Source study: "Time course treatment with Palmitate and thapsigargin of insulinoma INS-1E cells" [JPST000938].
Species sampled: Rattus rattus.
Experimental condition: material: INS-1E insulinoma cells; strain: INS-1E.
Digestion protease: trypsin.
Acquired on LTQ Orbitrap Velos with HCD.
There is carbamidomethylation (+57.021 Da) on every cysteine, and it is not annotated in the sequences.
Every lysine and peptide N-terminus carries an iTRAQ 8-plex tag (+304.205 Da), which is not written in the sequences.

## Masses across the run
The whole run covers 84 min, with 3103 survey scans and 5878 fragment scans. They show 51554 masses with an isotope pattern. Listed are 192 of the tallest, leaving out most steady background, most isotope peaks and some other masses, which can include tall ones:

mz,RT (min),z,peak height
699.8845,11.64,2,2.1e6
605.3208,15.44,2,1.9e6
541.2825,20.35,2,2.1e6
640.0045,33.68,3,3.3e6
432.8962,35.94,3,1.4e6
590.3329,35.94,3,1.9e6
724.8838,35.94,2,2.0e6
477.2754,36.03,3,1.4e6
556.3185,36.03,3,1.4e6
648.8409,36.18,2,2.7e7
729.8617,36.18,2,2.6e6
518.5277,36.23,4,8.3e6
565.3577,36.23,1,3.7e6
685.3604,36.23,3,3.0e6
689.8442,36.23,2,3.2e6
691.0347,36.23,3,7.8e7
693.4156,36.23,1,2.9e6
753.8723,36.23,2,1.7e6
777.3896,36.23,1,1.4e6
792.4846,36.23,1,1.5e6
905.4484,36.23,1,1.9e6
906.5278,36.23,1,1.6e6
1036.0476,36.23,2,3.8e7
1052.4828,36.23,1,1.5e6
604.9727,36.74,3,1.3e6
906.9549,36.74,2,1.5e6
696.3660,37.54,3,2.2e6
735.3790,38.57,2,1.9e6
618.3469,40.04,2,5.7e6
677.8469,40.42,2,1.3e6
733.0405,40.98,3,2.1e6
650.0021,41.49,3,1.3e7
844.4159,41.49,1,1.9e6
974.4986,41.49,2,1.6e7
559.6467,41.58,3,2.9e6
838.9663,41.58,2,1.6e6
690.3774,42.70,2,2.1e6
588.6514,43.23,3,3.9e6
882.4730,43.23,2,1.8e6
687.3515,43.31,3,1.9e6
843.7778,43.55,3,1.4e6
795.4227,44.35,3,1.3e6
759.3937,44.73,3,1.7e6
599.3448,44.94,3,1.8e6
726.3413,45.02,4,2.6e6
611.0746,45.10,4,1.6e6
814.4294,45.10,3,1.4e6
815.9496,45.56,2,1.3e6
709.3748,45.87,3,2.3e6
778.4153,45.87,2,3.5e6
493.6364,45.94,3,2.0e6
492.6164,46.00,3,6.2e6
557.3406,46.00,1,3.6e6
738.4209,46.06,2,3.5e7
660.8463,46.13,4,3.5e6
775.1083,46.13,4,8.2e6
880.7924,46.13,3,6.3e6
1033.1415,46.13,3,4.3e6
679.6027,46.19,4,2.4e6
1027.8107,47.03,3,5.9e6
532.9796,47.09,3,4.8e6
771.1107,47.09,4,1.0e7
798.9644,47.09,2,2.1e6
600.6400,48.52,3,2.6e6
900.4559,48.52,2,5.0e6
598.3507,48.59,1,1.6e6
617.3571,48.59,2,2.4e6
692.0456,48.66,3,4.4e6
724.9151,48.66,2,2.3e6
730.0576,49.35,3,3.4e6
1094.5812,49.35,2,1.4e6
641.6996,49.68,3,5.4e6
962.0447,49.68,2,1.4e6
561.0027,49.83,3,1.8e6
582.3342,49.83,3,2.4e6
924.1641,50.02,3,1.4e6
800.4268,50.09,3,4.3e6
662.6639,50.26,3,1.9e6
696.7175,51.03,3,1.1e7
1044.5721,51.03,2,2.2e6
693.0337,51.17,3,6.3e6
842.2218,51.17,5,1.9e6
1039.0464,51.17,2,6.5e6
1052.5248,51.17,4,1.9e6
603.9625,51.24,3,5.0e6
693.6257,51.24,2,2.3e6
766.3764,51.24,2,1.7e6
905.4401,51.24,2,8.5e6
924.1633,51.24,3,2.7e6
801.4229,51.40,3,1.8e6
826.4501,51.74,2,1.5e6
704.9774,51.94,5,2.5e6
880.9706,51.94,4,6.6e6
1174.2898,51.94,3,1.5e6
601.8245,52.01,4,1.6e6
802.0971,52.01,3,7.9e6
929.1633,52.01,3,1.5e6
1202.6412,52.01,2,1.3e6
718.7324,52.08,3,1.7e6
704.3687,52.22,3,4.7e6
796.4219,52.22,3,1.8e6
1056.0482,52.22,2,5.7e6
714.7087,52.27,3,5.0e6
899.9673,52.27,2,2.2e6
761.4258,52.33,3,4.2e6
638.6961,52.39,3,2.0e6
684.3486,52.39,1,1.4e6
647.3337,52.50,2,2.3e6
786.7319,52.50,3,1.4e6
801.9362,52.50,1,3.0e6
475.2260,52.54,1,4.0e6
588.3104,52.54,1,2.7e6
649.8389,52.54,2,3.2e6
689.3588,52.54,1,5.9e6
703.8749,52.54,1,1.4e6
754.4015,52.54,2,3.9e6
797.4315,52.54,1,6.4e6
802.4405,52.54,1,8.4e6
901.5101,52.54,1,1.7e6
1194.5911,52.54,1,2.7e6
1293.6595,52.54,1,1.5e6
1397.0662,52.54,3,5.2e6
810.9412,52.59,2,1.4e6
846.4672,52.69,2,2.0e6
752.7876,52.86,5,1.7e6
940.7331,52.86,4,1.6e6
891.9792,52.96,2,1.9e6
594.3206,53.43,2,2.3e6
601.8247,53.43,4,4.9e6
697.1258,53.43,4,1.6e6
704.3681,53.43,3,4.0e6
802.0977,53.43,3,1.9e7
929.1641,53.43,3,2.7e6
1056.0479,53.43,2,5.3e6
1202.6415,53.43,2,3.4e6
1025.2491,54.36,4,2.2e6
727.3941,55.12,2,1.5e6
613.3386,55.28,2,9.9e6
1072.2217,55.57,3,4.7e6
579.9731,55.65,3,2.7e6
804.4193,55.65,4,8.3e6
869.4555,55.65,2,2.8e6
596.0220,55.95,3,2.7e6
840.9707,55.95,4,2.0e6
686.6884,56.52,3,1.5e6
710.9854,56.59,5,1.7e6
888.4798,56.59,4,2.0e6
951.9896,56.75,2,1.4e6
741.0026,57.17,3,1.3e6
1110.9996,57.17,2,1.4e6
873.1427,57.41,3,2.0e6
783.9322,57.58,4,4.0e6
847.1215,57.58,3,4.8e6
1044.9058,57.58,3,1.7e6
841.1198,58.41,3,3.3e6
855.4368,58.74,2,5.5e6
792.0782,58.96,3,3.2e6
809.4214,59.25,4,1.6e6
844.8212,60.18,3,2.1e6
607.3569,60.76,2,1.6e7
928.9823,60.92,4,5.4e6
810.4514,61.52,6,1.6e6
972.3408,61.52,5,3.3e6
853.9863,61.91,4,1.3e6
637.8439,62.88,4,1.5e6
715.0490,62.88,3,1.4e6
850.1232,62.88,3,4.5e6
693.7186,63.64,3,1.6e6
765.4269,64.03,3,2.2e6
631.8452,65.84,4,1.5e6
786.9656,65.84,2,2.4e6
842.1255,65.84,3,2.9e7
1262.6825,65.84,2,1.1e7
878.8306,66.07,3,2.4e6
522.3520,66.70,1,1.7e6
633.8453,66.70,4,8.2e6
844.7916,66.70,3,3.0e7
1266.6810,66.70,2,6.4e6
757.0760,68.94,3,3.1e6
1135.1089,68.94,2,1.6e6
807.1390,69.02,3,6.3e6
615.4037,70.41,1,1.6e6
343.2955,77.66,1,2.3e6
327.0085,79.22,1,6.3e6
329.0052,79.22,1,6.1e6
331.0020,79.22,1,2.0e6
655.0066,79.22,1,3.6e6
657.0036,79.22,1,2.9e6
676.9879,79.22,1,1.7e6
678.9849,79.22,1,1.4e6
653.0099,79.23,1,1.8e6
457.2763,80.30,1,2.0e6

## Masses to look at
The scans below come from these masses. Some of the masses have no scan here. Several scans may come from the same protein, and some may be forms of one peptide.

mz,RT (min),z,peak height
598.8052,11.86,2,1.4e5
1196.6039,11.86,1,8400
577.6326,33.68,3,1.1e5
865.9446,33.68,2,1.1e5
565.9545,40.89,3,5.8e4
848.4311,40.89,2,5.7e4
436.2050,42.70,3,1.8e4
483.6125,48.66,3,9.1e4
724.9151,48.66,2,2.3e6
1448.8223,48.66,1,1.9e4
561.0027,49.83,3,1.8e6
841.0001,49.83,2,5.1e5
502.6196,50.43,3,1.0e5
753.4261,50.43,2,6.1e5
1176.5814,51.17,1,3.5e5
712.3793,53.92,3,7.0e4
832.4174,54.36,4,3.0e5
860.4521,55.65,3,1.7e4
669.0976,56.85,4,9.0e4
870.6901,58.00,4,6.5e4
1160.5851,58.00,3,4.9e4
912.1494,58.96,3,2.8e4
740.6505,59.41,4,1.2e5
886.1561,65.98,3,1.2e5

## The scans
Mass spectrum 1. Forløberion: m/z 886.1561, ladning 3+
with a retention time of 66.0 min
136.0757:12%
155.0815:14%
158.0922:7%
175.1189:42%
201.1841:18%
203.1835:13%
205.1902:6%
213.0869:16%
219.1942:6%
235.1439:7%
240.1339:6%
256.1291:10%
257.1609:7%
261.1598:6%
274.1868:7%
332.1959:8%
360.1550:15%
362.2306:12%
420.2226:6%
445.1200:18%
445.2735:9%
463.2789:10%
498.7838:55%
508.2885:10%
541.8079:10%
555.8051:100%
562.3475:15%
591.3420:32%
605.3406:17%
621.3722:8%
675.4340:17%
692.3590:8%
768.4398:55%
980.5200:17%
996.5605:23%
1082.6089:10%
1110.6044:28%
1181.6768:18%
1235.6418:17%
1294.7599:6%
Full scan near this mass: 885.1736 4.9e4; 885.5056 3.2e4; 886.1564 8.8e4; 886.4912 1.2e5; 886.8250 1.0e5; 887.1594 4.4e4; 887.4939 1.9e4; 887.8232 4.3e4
Fragment matches: 175.1189 y1; 274.1868 y2; 508.2885 y4; 621.3722 y5; 768.4398 y6; 980.5200 y8; 1235.6418 y11; 362.2306 b1; 463.2789 b2; 562.3475 b3; 675.4340 b4; 996.5605 b7; 1110.6044 b8; 158.0922 y1-NH3; 257.1609 y2-NH3; 420.2226 y3-NH3; 445.2735 b2-H2O; 1082.6089 a8; 155.0815 int(PG); 213.0869 int(PD); 256.1291 int(PGT); 261.1598 int(FL); 332.1959 int(FLA); 360.1550 int(PDF); 136.0757 imm. Y
Candidates:
- GTVLLADNVIVPGTPDFLAYVR with a sodium ion in place of a proton (+21.982 Da) (unlocalised): 90%
From: Catechol O-methyltransferase (Comt, P22734, Rattus norvegicus)

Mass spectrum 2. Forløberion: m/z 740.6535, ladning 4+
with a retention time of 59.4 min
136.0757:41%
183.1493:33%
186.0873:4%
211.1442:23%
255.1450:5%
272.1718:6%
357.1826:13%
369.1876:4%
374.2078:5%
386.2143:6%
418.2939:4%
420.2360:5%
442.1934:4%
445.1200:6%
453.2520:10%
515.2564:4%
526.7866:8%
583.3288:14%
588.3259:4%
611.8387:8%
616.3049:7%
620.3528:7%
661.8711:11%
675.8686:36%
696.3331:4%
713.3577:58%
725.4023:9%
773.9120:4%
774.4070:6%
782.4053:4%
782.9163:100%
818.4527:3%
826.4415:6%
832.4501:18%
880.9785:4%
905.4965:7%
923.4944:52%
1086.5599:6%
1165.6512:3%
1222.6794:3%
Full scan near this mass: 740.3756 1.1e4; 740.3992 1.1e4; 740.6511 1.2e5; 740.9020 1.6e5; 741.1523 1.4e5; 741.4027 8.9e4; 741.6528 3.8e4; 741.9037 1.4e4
Fragment matches: 272.1718 y2; 386.2143 y3; 515.2564 y4; 616.3049 y5; 713.3577 y6; 357.1826 y6 2+; 826.4415 y7; 923.4944 y8; 1086.5599 y9; 418.2939 b1; 905.4965 b5; 453.2520 b5 2+; 526.7866 b6 2+; 1165.6512 b7; 583.3288 b7 2+; 1222.6794 b8; 611.8387 b8 2+; 675.8686 b9 2+; 725.4023 b10 2+; 782.9163 b11 2+; 832.4501 b12 2+; 880.9785 b13 2+; 255.1450 y2-NH3; 369.1876 y3-NH3; 696.3331 y6-NH3; 773.9120 b11-H2O 2+; 774.4070 b11-NH3 2+; 183.1493 int(PL-CO); 186.0873 int(GQ); 211.1442 int(PL); 374.2078 int(PLY); 442.1934 int(PTEN); 136.0757 imm. Y
Candidates:
- LTRDDFLGQVDVPLYPLPTENPR: 99%
From: E3 ubiquitin-protein ligase NEDD4 (Nedd4, Q62940, Rattus norvegicus)

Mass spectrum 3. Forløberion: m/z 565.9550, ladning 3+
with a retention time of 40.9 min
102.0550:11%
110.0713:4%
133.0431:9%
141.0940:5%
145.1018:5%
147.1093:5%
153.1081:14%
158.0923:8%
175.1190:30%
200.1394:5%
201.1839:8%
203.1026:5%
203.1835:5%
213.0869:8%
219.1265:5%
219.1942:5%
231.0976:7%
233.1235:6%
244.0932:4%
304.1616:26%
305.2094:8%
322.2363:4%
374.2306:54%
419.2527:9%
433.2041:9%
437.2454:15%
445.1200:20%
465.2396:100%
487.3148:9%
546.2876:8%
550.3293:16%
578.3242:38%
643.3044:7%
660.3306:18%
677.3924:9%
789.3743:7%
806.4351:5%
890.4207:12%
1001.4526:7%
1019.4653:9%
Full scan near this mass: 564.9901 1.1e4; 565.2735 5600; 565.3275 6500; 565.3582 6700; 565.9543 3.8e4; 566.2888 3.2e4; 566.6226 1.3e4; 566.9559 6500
Fragment matches: 175.1190 y1; 304.1616 y2; 433.2041 y3; 546.2876 y4; 660.3306 y5; 789.3743 y6; 890.4207 y7; 1019.4653 y8; 465.2396 b1; 578.3242 b2; 677.3924 b3; 806.4351 b4; 158.0923 y1-NH3; 643.3044 y5-NH3; 1001.4526 y8-H2O; 437.2454 a1; 550.3293 a2; 203.1026 int(ET-CO); 213.0869 int(ET-H2O); 231.0976 int(ET); 244.0932 int(EN); 102.0550 imm. E; 133.0431 imm. C(cam); 305.2094 cleaved tag
Candidates:
- CIVETENLEER: 99%
From: Son of sevenless homolog 1 (Drosophila) (Sos1, A6H9Q3, Rattus norvegicus)

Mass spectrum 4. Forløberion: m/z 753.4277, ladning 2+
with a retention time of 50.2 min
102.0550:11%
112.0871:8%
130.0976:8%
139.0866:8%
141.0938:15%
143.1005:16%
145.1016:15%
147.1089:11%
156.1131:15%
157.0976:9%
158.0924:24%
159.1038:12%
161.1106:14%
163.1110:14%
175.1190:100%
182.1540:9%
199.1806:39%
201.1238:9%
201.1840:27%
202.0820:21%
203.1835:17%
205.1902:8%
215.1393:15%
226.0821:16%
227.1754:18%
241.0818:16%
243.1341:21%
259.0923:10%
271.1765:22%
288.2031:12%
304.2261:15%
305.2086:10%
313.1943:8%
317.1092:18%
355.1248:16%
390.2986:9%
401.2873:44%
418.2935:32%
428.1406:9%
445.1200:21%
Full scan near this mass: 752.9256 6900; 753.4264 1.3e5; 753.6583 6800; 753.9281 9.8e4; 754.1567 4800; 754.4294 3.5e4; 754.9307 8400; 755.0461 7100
Fragment matches: 175.1190 y1; 288.2031 y2; 401.2873 y3; 418.2935 b1; 158.0924 y1-NH3; 271.1765 y2-NH3; 390.2986 a1; 102.0550 imm. E; 112.0871 imm. R-NH3; 305.2086 cleaved tag
Candidates:
- IERCNQLLR: 65%
- ILEENSDLIR: 15%

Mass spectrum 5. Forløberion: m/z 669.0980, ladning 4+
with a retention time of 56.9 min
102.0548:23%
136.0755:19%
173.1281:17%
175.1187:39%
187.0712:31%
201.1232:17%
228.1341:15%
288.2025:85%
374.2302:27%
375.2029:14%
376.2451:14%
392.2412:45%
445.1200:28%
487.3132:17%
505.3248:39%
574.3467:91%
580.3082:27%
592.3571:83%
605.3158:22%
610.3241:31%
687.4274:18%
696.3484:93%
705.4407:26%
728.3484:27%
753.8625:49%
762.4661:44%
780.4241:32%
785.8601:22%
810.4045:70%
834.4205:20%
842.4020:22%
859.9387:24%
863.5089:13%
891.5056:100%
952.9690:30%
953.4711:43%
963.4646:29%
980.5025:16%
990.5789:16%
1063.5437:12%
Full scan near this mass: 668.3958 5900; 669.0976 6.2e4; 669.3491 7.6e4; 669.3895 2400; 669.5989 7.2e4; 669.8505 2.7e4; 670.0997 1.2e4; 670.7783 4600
Fragment matches: 175.1187 y1; 288.2025 y2; 580.3082 y4; 780.4241 y6; 980.5025 y8; 728.3484 y12 2+; 785.8601 y13 2+; 842.4020 y14 2+; 392.2412 b1; 505.3248 b2; 592.3571 b3; 705.4407 b4; 762.4661 b5; 891.5056 b6; 990.5789 b7; 1063.5437 y9-CH4SO; 696.3484 y12-CH4SO 2+; 753.8625 y13-CH4SO 2+; 810.4045 y14-CH4SO 2+; 487.3132 b2-H2O; 574.3467 b3-H2O; 687.4274 b4-H2O; 863.5089 a6; 173.1281 int(LS-CO); 187.0712 int(GE); 201.1232 int(LS); 102.0548 imm. E; 136.0755 imm. Y
Candidates:
- SLSLGEVLDGDRM[+15.9949]AESLYEIR: 99%
From: Transmembrane 9 superfamily member 1 (Tm9sf1, Q66HF2, Rattus norvegicus)

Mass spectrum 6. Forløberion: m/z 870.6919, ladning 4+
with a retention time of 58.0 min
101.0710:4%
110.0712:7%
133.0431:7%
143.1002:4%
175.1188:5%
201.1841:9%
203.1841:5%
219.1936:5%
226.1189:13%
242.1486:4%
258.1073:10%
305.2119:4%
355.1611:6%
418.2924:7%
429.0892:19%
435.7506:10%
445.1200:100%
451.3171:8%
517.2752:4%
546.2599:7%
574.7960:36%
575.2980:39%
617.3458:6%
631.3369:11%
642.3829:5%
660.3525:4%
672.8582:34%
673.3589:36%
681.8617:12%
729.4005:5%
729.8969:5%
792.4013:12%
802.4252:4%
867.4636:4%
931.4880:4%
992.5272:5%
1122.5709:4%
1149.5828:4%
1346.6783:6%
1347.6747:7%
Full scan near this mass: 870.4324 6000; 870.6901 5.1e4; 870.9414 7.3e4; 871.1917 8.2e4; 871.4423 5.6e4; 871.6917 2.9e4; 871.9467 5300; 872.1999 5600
Fragment matches: 546.2599 y4; 792.4013 y6; 992.5272 y8; 1346.6783 y11; 418.2924 b1; 642.3829 b3; 435.7506 b5 2+; 517.2752 b6 2+; 574.7960 b7 2+; 631.3369 b8 2+; 681.8617 b9 2+; 802.4252 b11 2+; 672.8582 b9-H2O 2+; 729.4005 b10-H2O 2+; 242.1486 int(AGL); 258.1073 int(EAG); 355.1611 int(PQE); 101.0710 imm. Q; 110.0712 imm. H; 133.0431 imm. C(cam); 305.2119 cleaved tag; 575.2980 b7 2+ isotope; 673.3589 b9-H2O 2+ isotope; 729.8969 b10-H2O 2+ isotope; 1347.6747 y11 isotope
Candidates:
- LSHLDYDITLQEAGLCPQETVFVQERN: 90%
From: UBX domain-containing protein 7 (Ubxn7, A6IRS3, Rattus norvegicus)

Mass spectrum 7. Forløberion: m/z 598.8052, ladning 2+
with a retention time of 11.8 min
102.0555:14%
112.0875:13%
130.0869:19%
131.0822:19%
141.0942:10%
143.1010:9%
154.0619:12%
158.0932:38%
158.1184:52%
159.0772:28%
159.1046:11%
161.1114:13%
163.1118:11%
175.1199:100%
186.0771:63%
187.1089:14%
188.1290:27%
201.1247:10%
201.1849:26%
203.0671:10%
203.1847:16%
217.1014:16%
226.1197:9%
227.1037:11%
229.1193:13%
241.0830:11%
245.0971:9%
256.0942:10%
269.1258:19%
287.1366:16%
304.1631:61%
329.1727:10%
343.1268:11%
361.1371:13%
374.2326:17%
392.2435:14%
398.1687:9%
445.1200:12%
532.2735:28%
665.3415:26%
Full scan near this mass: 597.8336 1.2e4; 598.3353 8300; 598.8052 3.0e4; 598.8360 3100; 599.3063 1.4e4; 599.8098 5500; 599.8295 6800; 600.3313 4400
Fragment matches: 175.1199 y1; 304.1631 y2; 532.2735 y4; 392.2435 b1; 665.3415 b4; 158.0932 y1-NH3; 287.1366 y2-NH3; 102.0555 imm. E; 112.0875 imm. R-NH3
Candidates:
- SASDVEER: 99%
From: Son of sevenless homolog 1 (Drosophila) (Sos1, A6H9Q3, Rattus norvegicus)

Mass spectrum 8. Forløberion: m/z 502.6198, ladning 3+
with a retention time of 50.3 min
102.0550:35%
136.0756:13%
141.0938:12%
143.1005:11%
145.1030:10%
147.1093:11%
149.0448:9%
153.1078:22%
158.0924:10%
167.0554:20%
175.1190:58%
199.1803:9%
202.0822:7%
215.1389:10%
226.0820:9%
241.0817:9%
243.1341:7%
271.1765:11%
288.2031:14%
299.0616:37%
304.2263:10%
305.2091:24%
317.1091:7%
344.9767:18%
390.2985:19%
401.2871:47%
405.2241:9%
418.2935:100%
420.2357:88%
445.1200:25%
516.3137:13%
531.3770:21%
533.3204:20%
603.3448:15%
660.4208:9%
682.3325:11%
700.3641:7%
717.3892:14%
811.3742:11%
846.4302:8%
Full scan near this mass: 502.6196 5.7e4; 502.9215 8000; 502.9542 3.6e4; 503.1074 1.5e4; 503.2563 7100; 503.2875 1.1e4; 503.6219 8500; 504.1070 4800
Fragment matches: 175.1190 y1; 288.2031 y2; 401.2871 y3; 516.3137 y4; 603.3448 y5; 717.3892 y6; 846.4302 y7; 418.2935 b1; 531.3770 b2; 660.4208 b3; 158.0924 y1-NH3; 271.1765 y2-NH3; 700.3641 y6-NH3; 390.2985 a1; 202.0822 int(NS); 215.1389 int(LE-CO); 243.1341 int(LE); 317.1091 int(NSD); 102.0550 imm. E; 305.2091 cleaved tag
Candidates:
- ILEENSDLIR: 99%
From: Elongation factor-like GTPase 1 (Efl1, A6JCK4, Rattus norvegicus)

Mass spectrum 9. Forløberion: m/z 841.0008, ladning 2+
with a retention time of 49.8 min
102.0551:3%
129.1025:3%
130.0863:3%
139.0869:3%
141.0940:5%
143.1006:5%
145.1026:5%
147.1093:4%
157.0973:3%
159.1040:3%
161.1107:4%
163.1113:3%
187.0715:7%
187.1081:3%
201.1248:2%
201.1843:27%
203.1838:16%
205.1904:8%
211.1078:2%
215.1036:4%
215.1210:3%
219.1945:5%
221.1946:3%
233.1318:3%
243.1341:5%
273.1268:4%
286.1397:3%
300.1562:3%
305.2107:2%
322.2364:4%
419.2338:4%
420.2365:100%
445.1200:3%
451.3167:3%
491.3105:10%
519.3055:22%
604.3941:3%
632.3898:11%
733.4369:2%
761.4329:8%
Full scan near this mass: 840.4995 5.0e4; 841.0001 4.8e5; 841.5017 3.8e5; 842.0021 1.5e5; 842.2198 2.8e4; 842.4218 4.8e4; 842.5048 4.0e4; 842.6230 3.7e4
Fragment matches: 451.3167 y1; 420.2365 b1; 519.3055 b2; 632.3898 b3; 761.4329 b4; 491.3105 a2; 604.3941 a3; 733.4369 a4; 129.1025 int(VG-CO); 157.0973 int(VG); 187.0715 int(GE); 243.1341 int(LE); 286.1397 int(EVG); 300.1562 int(GEL); 102.0551 imm. E; 305.2107 cleaved tag
Candidates:
- DVLEVGELAK: 99%
From: N-alpha-acetyltransferase 50 (Naa50, A0A8I5ZQ10, Rattus norvegicus)

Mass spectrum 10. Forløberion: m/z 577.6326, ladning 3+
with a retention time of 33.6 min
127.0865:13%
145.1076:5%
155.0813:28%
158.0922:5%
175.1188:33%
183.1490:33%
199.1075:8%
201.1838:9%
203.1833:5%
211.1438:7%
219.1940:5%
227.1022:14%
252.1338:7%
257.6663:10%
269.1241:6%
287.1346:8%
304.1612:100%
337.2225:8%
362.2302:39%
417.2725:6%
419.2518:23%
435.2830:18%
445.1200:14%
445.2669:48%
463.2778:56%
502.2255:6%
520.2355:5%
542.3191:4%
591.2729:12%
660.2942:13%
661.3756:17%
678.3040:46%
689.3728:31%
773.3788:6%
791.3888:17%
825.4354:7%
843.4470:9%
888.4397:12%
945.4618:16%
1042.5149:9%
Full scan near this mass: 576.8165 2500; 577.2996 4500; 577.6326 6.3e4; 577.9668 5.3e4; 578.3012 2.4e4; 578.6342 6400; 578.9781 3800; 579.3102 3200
Fragment matches: 175.1188 y1; 304.1612 y2; 520.2355 y4; 591.2729 y5; 678.3040 y6; 791.3888 y7; 888.4397 y8; 945.4618 y9; 1042.5149 y10; 362.2302 b1; 463.2778 b2; 689.3728 b4; 843.4470 b6; 158.0922 y1-NH3; 287.1346 y2-NH3; 502.2255 y4-H2O; 660.2942 y6-H2O; 773.3788 y7-H2O; 445.2669 b2-H2O; 542.3191 b3-H2O; 825.4354 b6-H2O; 435.2830 a2; 661.3756 a4; 127.0865 int(PG-CO); 155.0813 int(PG); 183.1490 int(PL-CO); 199.1075 int(TP); 211.1438 int(PL); 227.1022 int(PE); 252.1338 int(PGP)
Candidates:
- GTPEPGPLSATDER: 99%
From: Aspartyl aminopeptidase (Dnpep, A6JW17, Rattus norvegicus)

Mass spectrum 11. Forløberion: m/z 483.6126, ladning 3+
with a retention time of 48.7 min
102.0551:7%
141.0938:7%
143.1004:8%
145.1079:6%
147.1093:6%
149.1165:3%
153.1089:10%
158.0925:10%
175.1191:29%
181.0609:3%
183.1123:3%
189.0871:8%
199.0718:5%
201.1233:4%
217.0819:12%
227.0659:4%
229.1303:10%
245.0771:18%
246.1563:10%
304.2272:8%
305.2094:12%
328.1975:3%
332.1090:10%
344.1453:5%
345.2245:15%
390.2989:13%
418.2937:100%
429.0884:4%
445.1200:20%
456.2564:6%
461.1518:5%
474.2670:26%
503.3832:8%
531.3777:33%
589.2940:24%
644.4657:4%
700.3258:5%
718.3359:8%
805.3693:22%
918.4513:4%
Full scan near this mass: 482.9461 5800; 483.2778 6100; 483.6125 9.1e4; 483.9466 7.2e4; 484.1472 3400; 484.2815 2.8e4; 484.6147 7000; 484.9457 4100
Fragment matches: 175.1191 y1; 246.1563 y2; 345.2245 y3; 474.2670 y4; 589.2940 y5; 718.3359 y6; 805.3693 y7; 918.4513 y8; 418.2937 b1; 531.3777 b2; 644.4657 b3; 158.0925 y1-NH3; 229.1303 y2-NH3; 328.1975 y3-NH3; 456.2564 y4-H2O; 700.3258 y6-H2O; 390.2989 a1; 503.3832 a2; 183.1123 int(LS-H2O); 189.0871 int(SE-CO); 199.0718 int(SE-H2O); 201.1233 int(LS); 217.0819 int(SE); 227.0659 int(ED-H2O); 245.0771 int(ED); 332.1090 int(SED); 344.1453 int(DEV); 461.1518 int(SEDE); 102.0551 imm. E; 305.2094 cleaved tag
Candidates:
- LLLSEDEVAR: 99%
From: Phosphopantothenate--cysteine ligase (Ppcs, D4A6X7, Rattus norvegicus)

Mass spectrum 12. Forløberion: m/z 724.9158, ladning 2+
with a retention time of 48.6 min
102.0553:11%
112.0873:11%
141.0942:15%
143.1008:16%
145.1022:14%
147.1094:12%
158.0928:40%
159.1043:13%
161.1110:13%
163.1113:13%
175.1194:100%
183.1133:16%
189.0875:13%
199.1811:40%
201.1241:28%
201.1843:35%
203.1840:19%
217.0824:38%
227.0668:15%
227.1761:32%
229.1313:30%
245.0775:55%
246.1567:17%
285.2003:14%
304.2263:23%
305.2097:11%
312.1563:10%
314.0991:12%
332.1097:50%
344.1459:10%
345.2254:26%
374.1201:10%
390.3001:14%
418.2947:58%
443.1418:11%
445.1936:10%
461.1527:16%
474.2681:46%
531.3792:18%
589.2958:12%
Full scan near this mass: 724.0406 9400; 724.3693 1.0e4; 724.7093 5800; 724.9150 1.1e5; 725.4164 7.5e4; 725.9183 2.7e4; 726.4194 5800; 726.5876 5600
Same neutral mass as scan 11, in a different charge state and at about the same time. The peaks in common include scan 11's b1, b2, y1, y2, y3, y4 and y5.
Fragment matches: 175.1194 y1; 246.1567 y2; 345.2254 y3; 474.2681 y4; 589.2958 y5; 418.2947 b1; 531.3792 b2; 158.0928 y1-NH3; 229.1313 y2-NH3; 390.3001 a1; 314.0991 int(SED-H2O); 332.1097 int(SED); 344.1459 int(DEV); 374.1201 int(EDE); 445.1936 int(LSED); 461.1527 int(SEDE); 102.0553 imm. E; 112.0873 imm. R-NH3; 305.2097 cleaved tag
Candidates:
- LLLSEDEVAR: 99%
From: Phosphopantothenate--cysteine ligase (Ppcs, D4A6X7, Rattus norvegicus)

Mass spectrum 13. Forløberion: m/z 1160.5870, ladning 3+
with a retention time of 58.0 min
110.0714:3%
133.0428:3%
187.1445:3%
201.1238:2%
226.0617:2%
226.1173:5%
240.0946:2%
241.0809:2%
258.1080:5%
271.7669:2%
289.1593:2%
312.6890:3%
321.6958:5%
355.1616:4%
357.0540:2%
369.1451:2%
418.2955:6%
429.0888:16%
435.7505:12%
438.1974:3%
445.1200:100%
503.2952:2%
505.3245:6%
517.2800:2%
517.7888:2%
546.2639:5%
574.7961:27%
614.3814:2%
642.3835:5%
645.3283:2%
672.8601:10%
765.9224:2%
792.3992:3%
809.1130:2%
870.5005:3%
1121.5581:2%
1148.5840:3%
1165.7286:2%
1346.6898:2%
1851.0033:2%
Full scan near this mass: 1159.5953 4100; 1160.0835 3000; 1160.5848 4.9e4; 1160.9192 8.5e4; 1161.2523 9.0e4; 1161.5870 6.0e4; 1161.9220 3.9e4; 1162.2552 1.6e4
Same neutral mass as scan 6, in a different charge state and at about the same time. The peaks in common include that scan's b1, b3, b5 2+, b6 2+, b7 2+, y4, y6 and y11.
Fragment matches: 289.1593 y2; 546.2639 y4; 645.3283 y5; 792.3992 y6; 1121.5581 y9; 1346.6898 y11; 418.2955 b1; 505.3245 b2; 642.3835 b3; 321.6958 b3 2+; 870.5005 b5; 435.7505 b5 2+; 517.2800 b6 2+; 1148.5840 b7; 574.7961 b7 2+; 312.6890 b3-H2O 2+; 672.8601 b9-H2O 2+; 614.3814 a3; 240.0946 int(EAG-H2O); 258.1080 int(EAG); 355.1616 int(PQE); 110.0714 imm. H; 133.0428 imm. C(cam); 517.7888 b6 2+ isotope
Candidates:
- LSHLDYDITLQEAGLCPQETVFVQERN: 90%
From: UBX domain-containing protein 7 (Ubxn7, A6IRS3, Rattus norvegicus)

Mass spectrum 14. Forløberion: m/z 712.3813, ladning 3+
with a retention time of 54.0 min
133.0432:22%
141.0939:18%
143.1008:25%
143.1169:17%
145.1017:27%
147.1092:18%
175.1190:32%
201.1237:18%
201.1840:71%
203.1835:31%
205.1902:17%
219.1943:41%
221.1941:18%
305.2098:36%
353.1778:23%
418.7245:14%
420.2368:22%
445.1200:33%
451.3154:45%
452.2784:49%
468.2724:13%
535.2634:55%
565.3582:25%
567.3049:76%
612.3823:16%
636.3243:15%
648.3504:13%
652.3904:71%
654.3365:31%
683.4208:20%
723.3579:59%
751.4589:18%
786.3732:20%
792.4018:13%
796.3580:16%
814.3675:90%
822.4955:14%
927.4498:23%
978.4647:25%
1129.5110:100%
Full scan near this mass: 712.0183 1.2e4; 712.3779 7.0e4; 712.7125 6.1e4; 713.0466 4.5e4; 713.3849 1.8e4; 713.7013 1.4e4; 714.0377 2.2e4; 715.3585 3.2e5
Fragment matches: 451.3154 y1; 565.3582 y2; 652.3904 y3; 751.4589 y4; 822.4955 y5; 452.2784 b1; 567.3049 b2; 654.3365 b3; 814.3675 b4; 927.4498 b5; 1129.5110 b7; 636.3243 b3-H2O; 796.3580 b4-H2O; 786.3732 a4; 201.1237 int(LS); 133.0432 imm. C(cam); 305.2098 cleaved tag
Candidates:
- FDSCLSDLAAVSNK: 99%
From: Conserved oligomeric Golgi complex subunit 4 (Cog4, A6IZ72, Rattus norvegicus)

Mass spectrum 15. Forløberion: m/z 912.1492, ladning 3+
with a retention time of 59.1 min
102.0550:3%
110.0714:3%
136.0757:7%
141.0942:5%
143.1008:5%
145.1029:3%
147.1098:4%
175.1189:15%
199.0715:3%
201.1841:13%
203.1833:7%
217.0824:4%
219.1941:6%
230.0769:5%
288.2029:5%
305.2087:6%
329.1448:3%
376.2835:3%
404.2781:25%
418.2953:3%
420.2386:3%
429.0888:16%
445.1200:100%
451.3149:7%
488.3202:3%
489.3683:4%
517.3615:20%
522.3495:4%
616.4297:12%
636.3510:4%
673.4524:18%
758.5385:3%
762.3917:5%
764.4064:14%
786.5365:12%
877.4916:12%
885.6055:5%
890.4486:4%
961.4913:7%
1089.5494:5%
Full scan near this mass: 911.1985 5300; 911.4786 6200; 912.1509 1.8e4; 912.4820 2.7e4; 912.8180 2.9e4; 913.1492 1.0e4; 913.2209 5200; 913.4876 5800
Fragment matches: 175.1189 y1; 288.2029 y2; 488.3202 y4; 762.3917 y6; 890.4486 y7; 961.4913 y8; 1089.5494 y9; 404.2781 b1; 517.3615 b2; 616.4297 b3; 673.4524 b4; 786.5365 b5; 885.6055 b6; 376.2835 a1; 489.3683 a2; 758.5385 a5; 329.1448 int(VND); 102.0550 imm. E; 305.2087 cleaved tag
Candidates:
- VLVGLVNDESSEVQAQCNTVLR: 99%
From: TELO2-interacting protein 1 homolog (Tti1, A6JWU6, Rattus norvegicus)

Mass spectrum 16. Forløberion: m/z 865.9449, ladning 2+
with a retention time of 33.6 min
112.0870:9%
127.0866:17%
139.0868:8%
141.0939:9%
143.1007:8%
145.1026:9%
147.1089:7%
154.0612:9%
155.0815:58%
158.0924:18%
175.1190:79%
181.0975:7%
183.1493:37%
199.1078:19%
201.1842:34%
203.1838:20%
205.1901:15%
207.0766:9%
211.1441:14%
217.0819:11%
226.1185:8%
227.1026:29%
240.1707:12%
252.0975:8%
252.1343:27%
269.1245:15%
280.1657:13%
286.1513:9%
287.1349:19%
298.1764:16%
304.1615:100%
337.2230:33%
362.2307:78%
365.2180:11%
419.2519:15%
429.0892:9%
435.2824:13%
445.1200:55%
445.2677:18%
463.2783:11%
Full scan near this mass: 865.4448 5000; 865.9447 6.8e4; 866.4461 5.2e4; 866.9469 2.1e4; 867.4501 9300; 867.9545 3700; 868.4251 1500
The same neutral mass as scan 10, at another charge and at about the same time. The peaks in common include that scan's b1, b2, y1 and y2.
Fragment matches: 175.1190 y1; 304.1615 y2; 362.2307 b1; 463.2783 b2; 158.0924 y1-NH3; 286.1513 y2-H2O; 287.1349 y2-NH3; 445.2677 b2-H2O; 435.2824 a2; 252.1343 int(PGP); 280.1657 int(PLS-H2O); 298.1764 int(PLS); 365.2180 int(PGPL); 112.0870 imm. R-NH3
Candidates:
- GTPEPGPLSATDER: 90%
From: Aspartyl aminopeptidase (Dnpep, A6JW17, Rattus norvegicus)

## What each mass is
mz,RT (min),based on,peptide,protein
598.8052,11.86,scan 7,SASDVEER,Sos1
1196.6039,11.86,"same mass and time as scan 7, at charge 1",SASDVEER,Sos1
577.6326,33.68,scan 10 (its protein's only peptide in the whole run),GTPEPGPLSATDER,Dnpep (rests on one peptide)
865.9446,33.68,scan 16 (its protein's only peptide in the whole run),GTPEPGPLSATDER,Dnpep (rests on one peptide)
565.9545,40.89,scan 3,CIVETENLEER,Sos1
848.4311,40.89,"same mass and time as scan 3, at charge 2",CIVETENLEER,Sos1
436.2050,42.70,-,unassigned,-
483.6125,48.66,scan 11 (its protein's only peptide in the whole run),LLLSEDEVAR,Ppcs (rests on one peptide)
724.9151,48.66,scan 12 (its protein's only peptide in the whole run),LLLSEDEVAR,Ppcs (rests on one peptide)
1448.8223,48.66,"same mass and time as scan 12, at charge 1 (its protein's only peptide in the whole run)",LLLSEDEVAR,Ppcs (rests on one peptide)
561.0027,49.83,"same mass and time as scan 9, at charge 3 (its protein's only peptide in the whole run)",DVLEVGELAK,Naa50 (rests on one peptide)
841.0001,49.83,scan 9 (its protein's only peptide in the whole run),DVLEVGELAK,Naa50 (rests on one peptide)
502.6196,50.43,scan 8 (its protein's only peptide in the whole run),ILEENSDLIR,Efl1 (rests on one peptide)
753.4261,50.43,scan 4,IERCNQLLR (uncertain),-
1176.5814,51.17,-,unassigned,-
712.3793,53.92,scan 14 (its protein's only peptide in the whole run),FDSCLSDLAAVSNK,Cog4 (rests on one peptide)
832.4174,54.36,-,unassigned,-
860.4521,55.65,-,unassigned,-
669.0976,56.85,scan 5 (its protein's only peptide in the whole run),SLSLGEVLDGDRM[+15.9949]AESLYEIR,Tm9sf1 (rests on one peptide)
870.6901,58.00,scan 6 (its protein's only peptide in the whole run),LSHLDYDITLQEAGLCPQETVFVQERN,Ubxn7 (rests on one peptide)
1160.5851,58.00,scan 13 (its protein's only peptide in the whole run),LSHLDYDITLQEAGLCPQETVFVQERN,Ubxn7 (rests on one peptide)
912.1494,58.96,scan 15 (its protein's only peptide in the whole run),VLVGLVNDESSEVQAQCNTVLR,Tti1 (rests on one peptide)
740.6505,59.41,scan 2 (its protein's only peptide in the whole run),LTRDDFLGQVDVPLYPLPTENPR,Nedd4 (rests on one peptide)
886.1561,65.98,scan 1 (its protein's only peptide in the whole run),GTVLLADNVIVPGTPDFLAYVR + a sodium ion in place of a proton (+21.982 Da) (site open),Comt (rests on one peptide)

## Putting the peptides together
- Scans 3 and 7: 2 peptides of Son of sevenless homolog 1 (Drosophila) (Sos1, A6H9Q3, Rattus norvegicus). These scans cover residues 66-73 and 838-848 of its 1319 residues.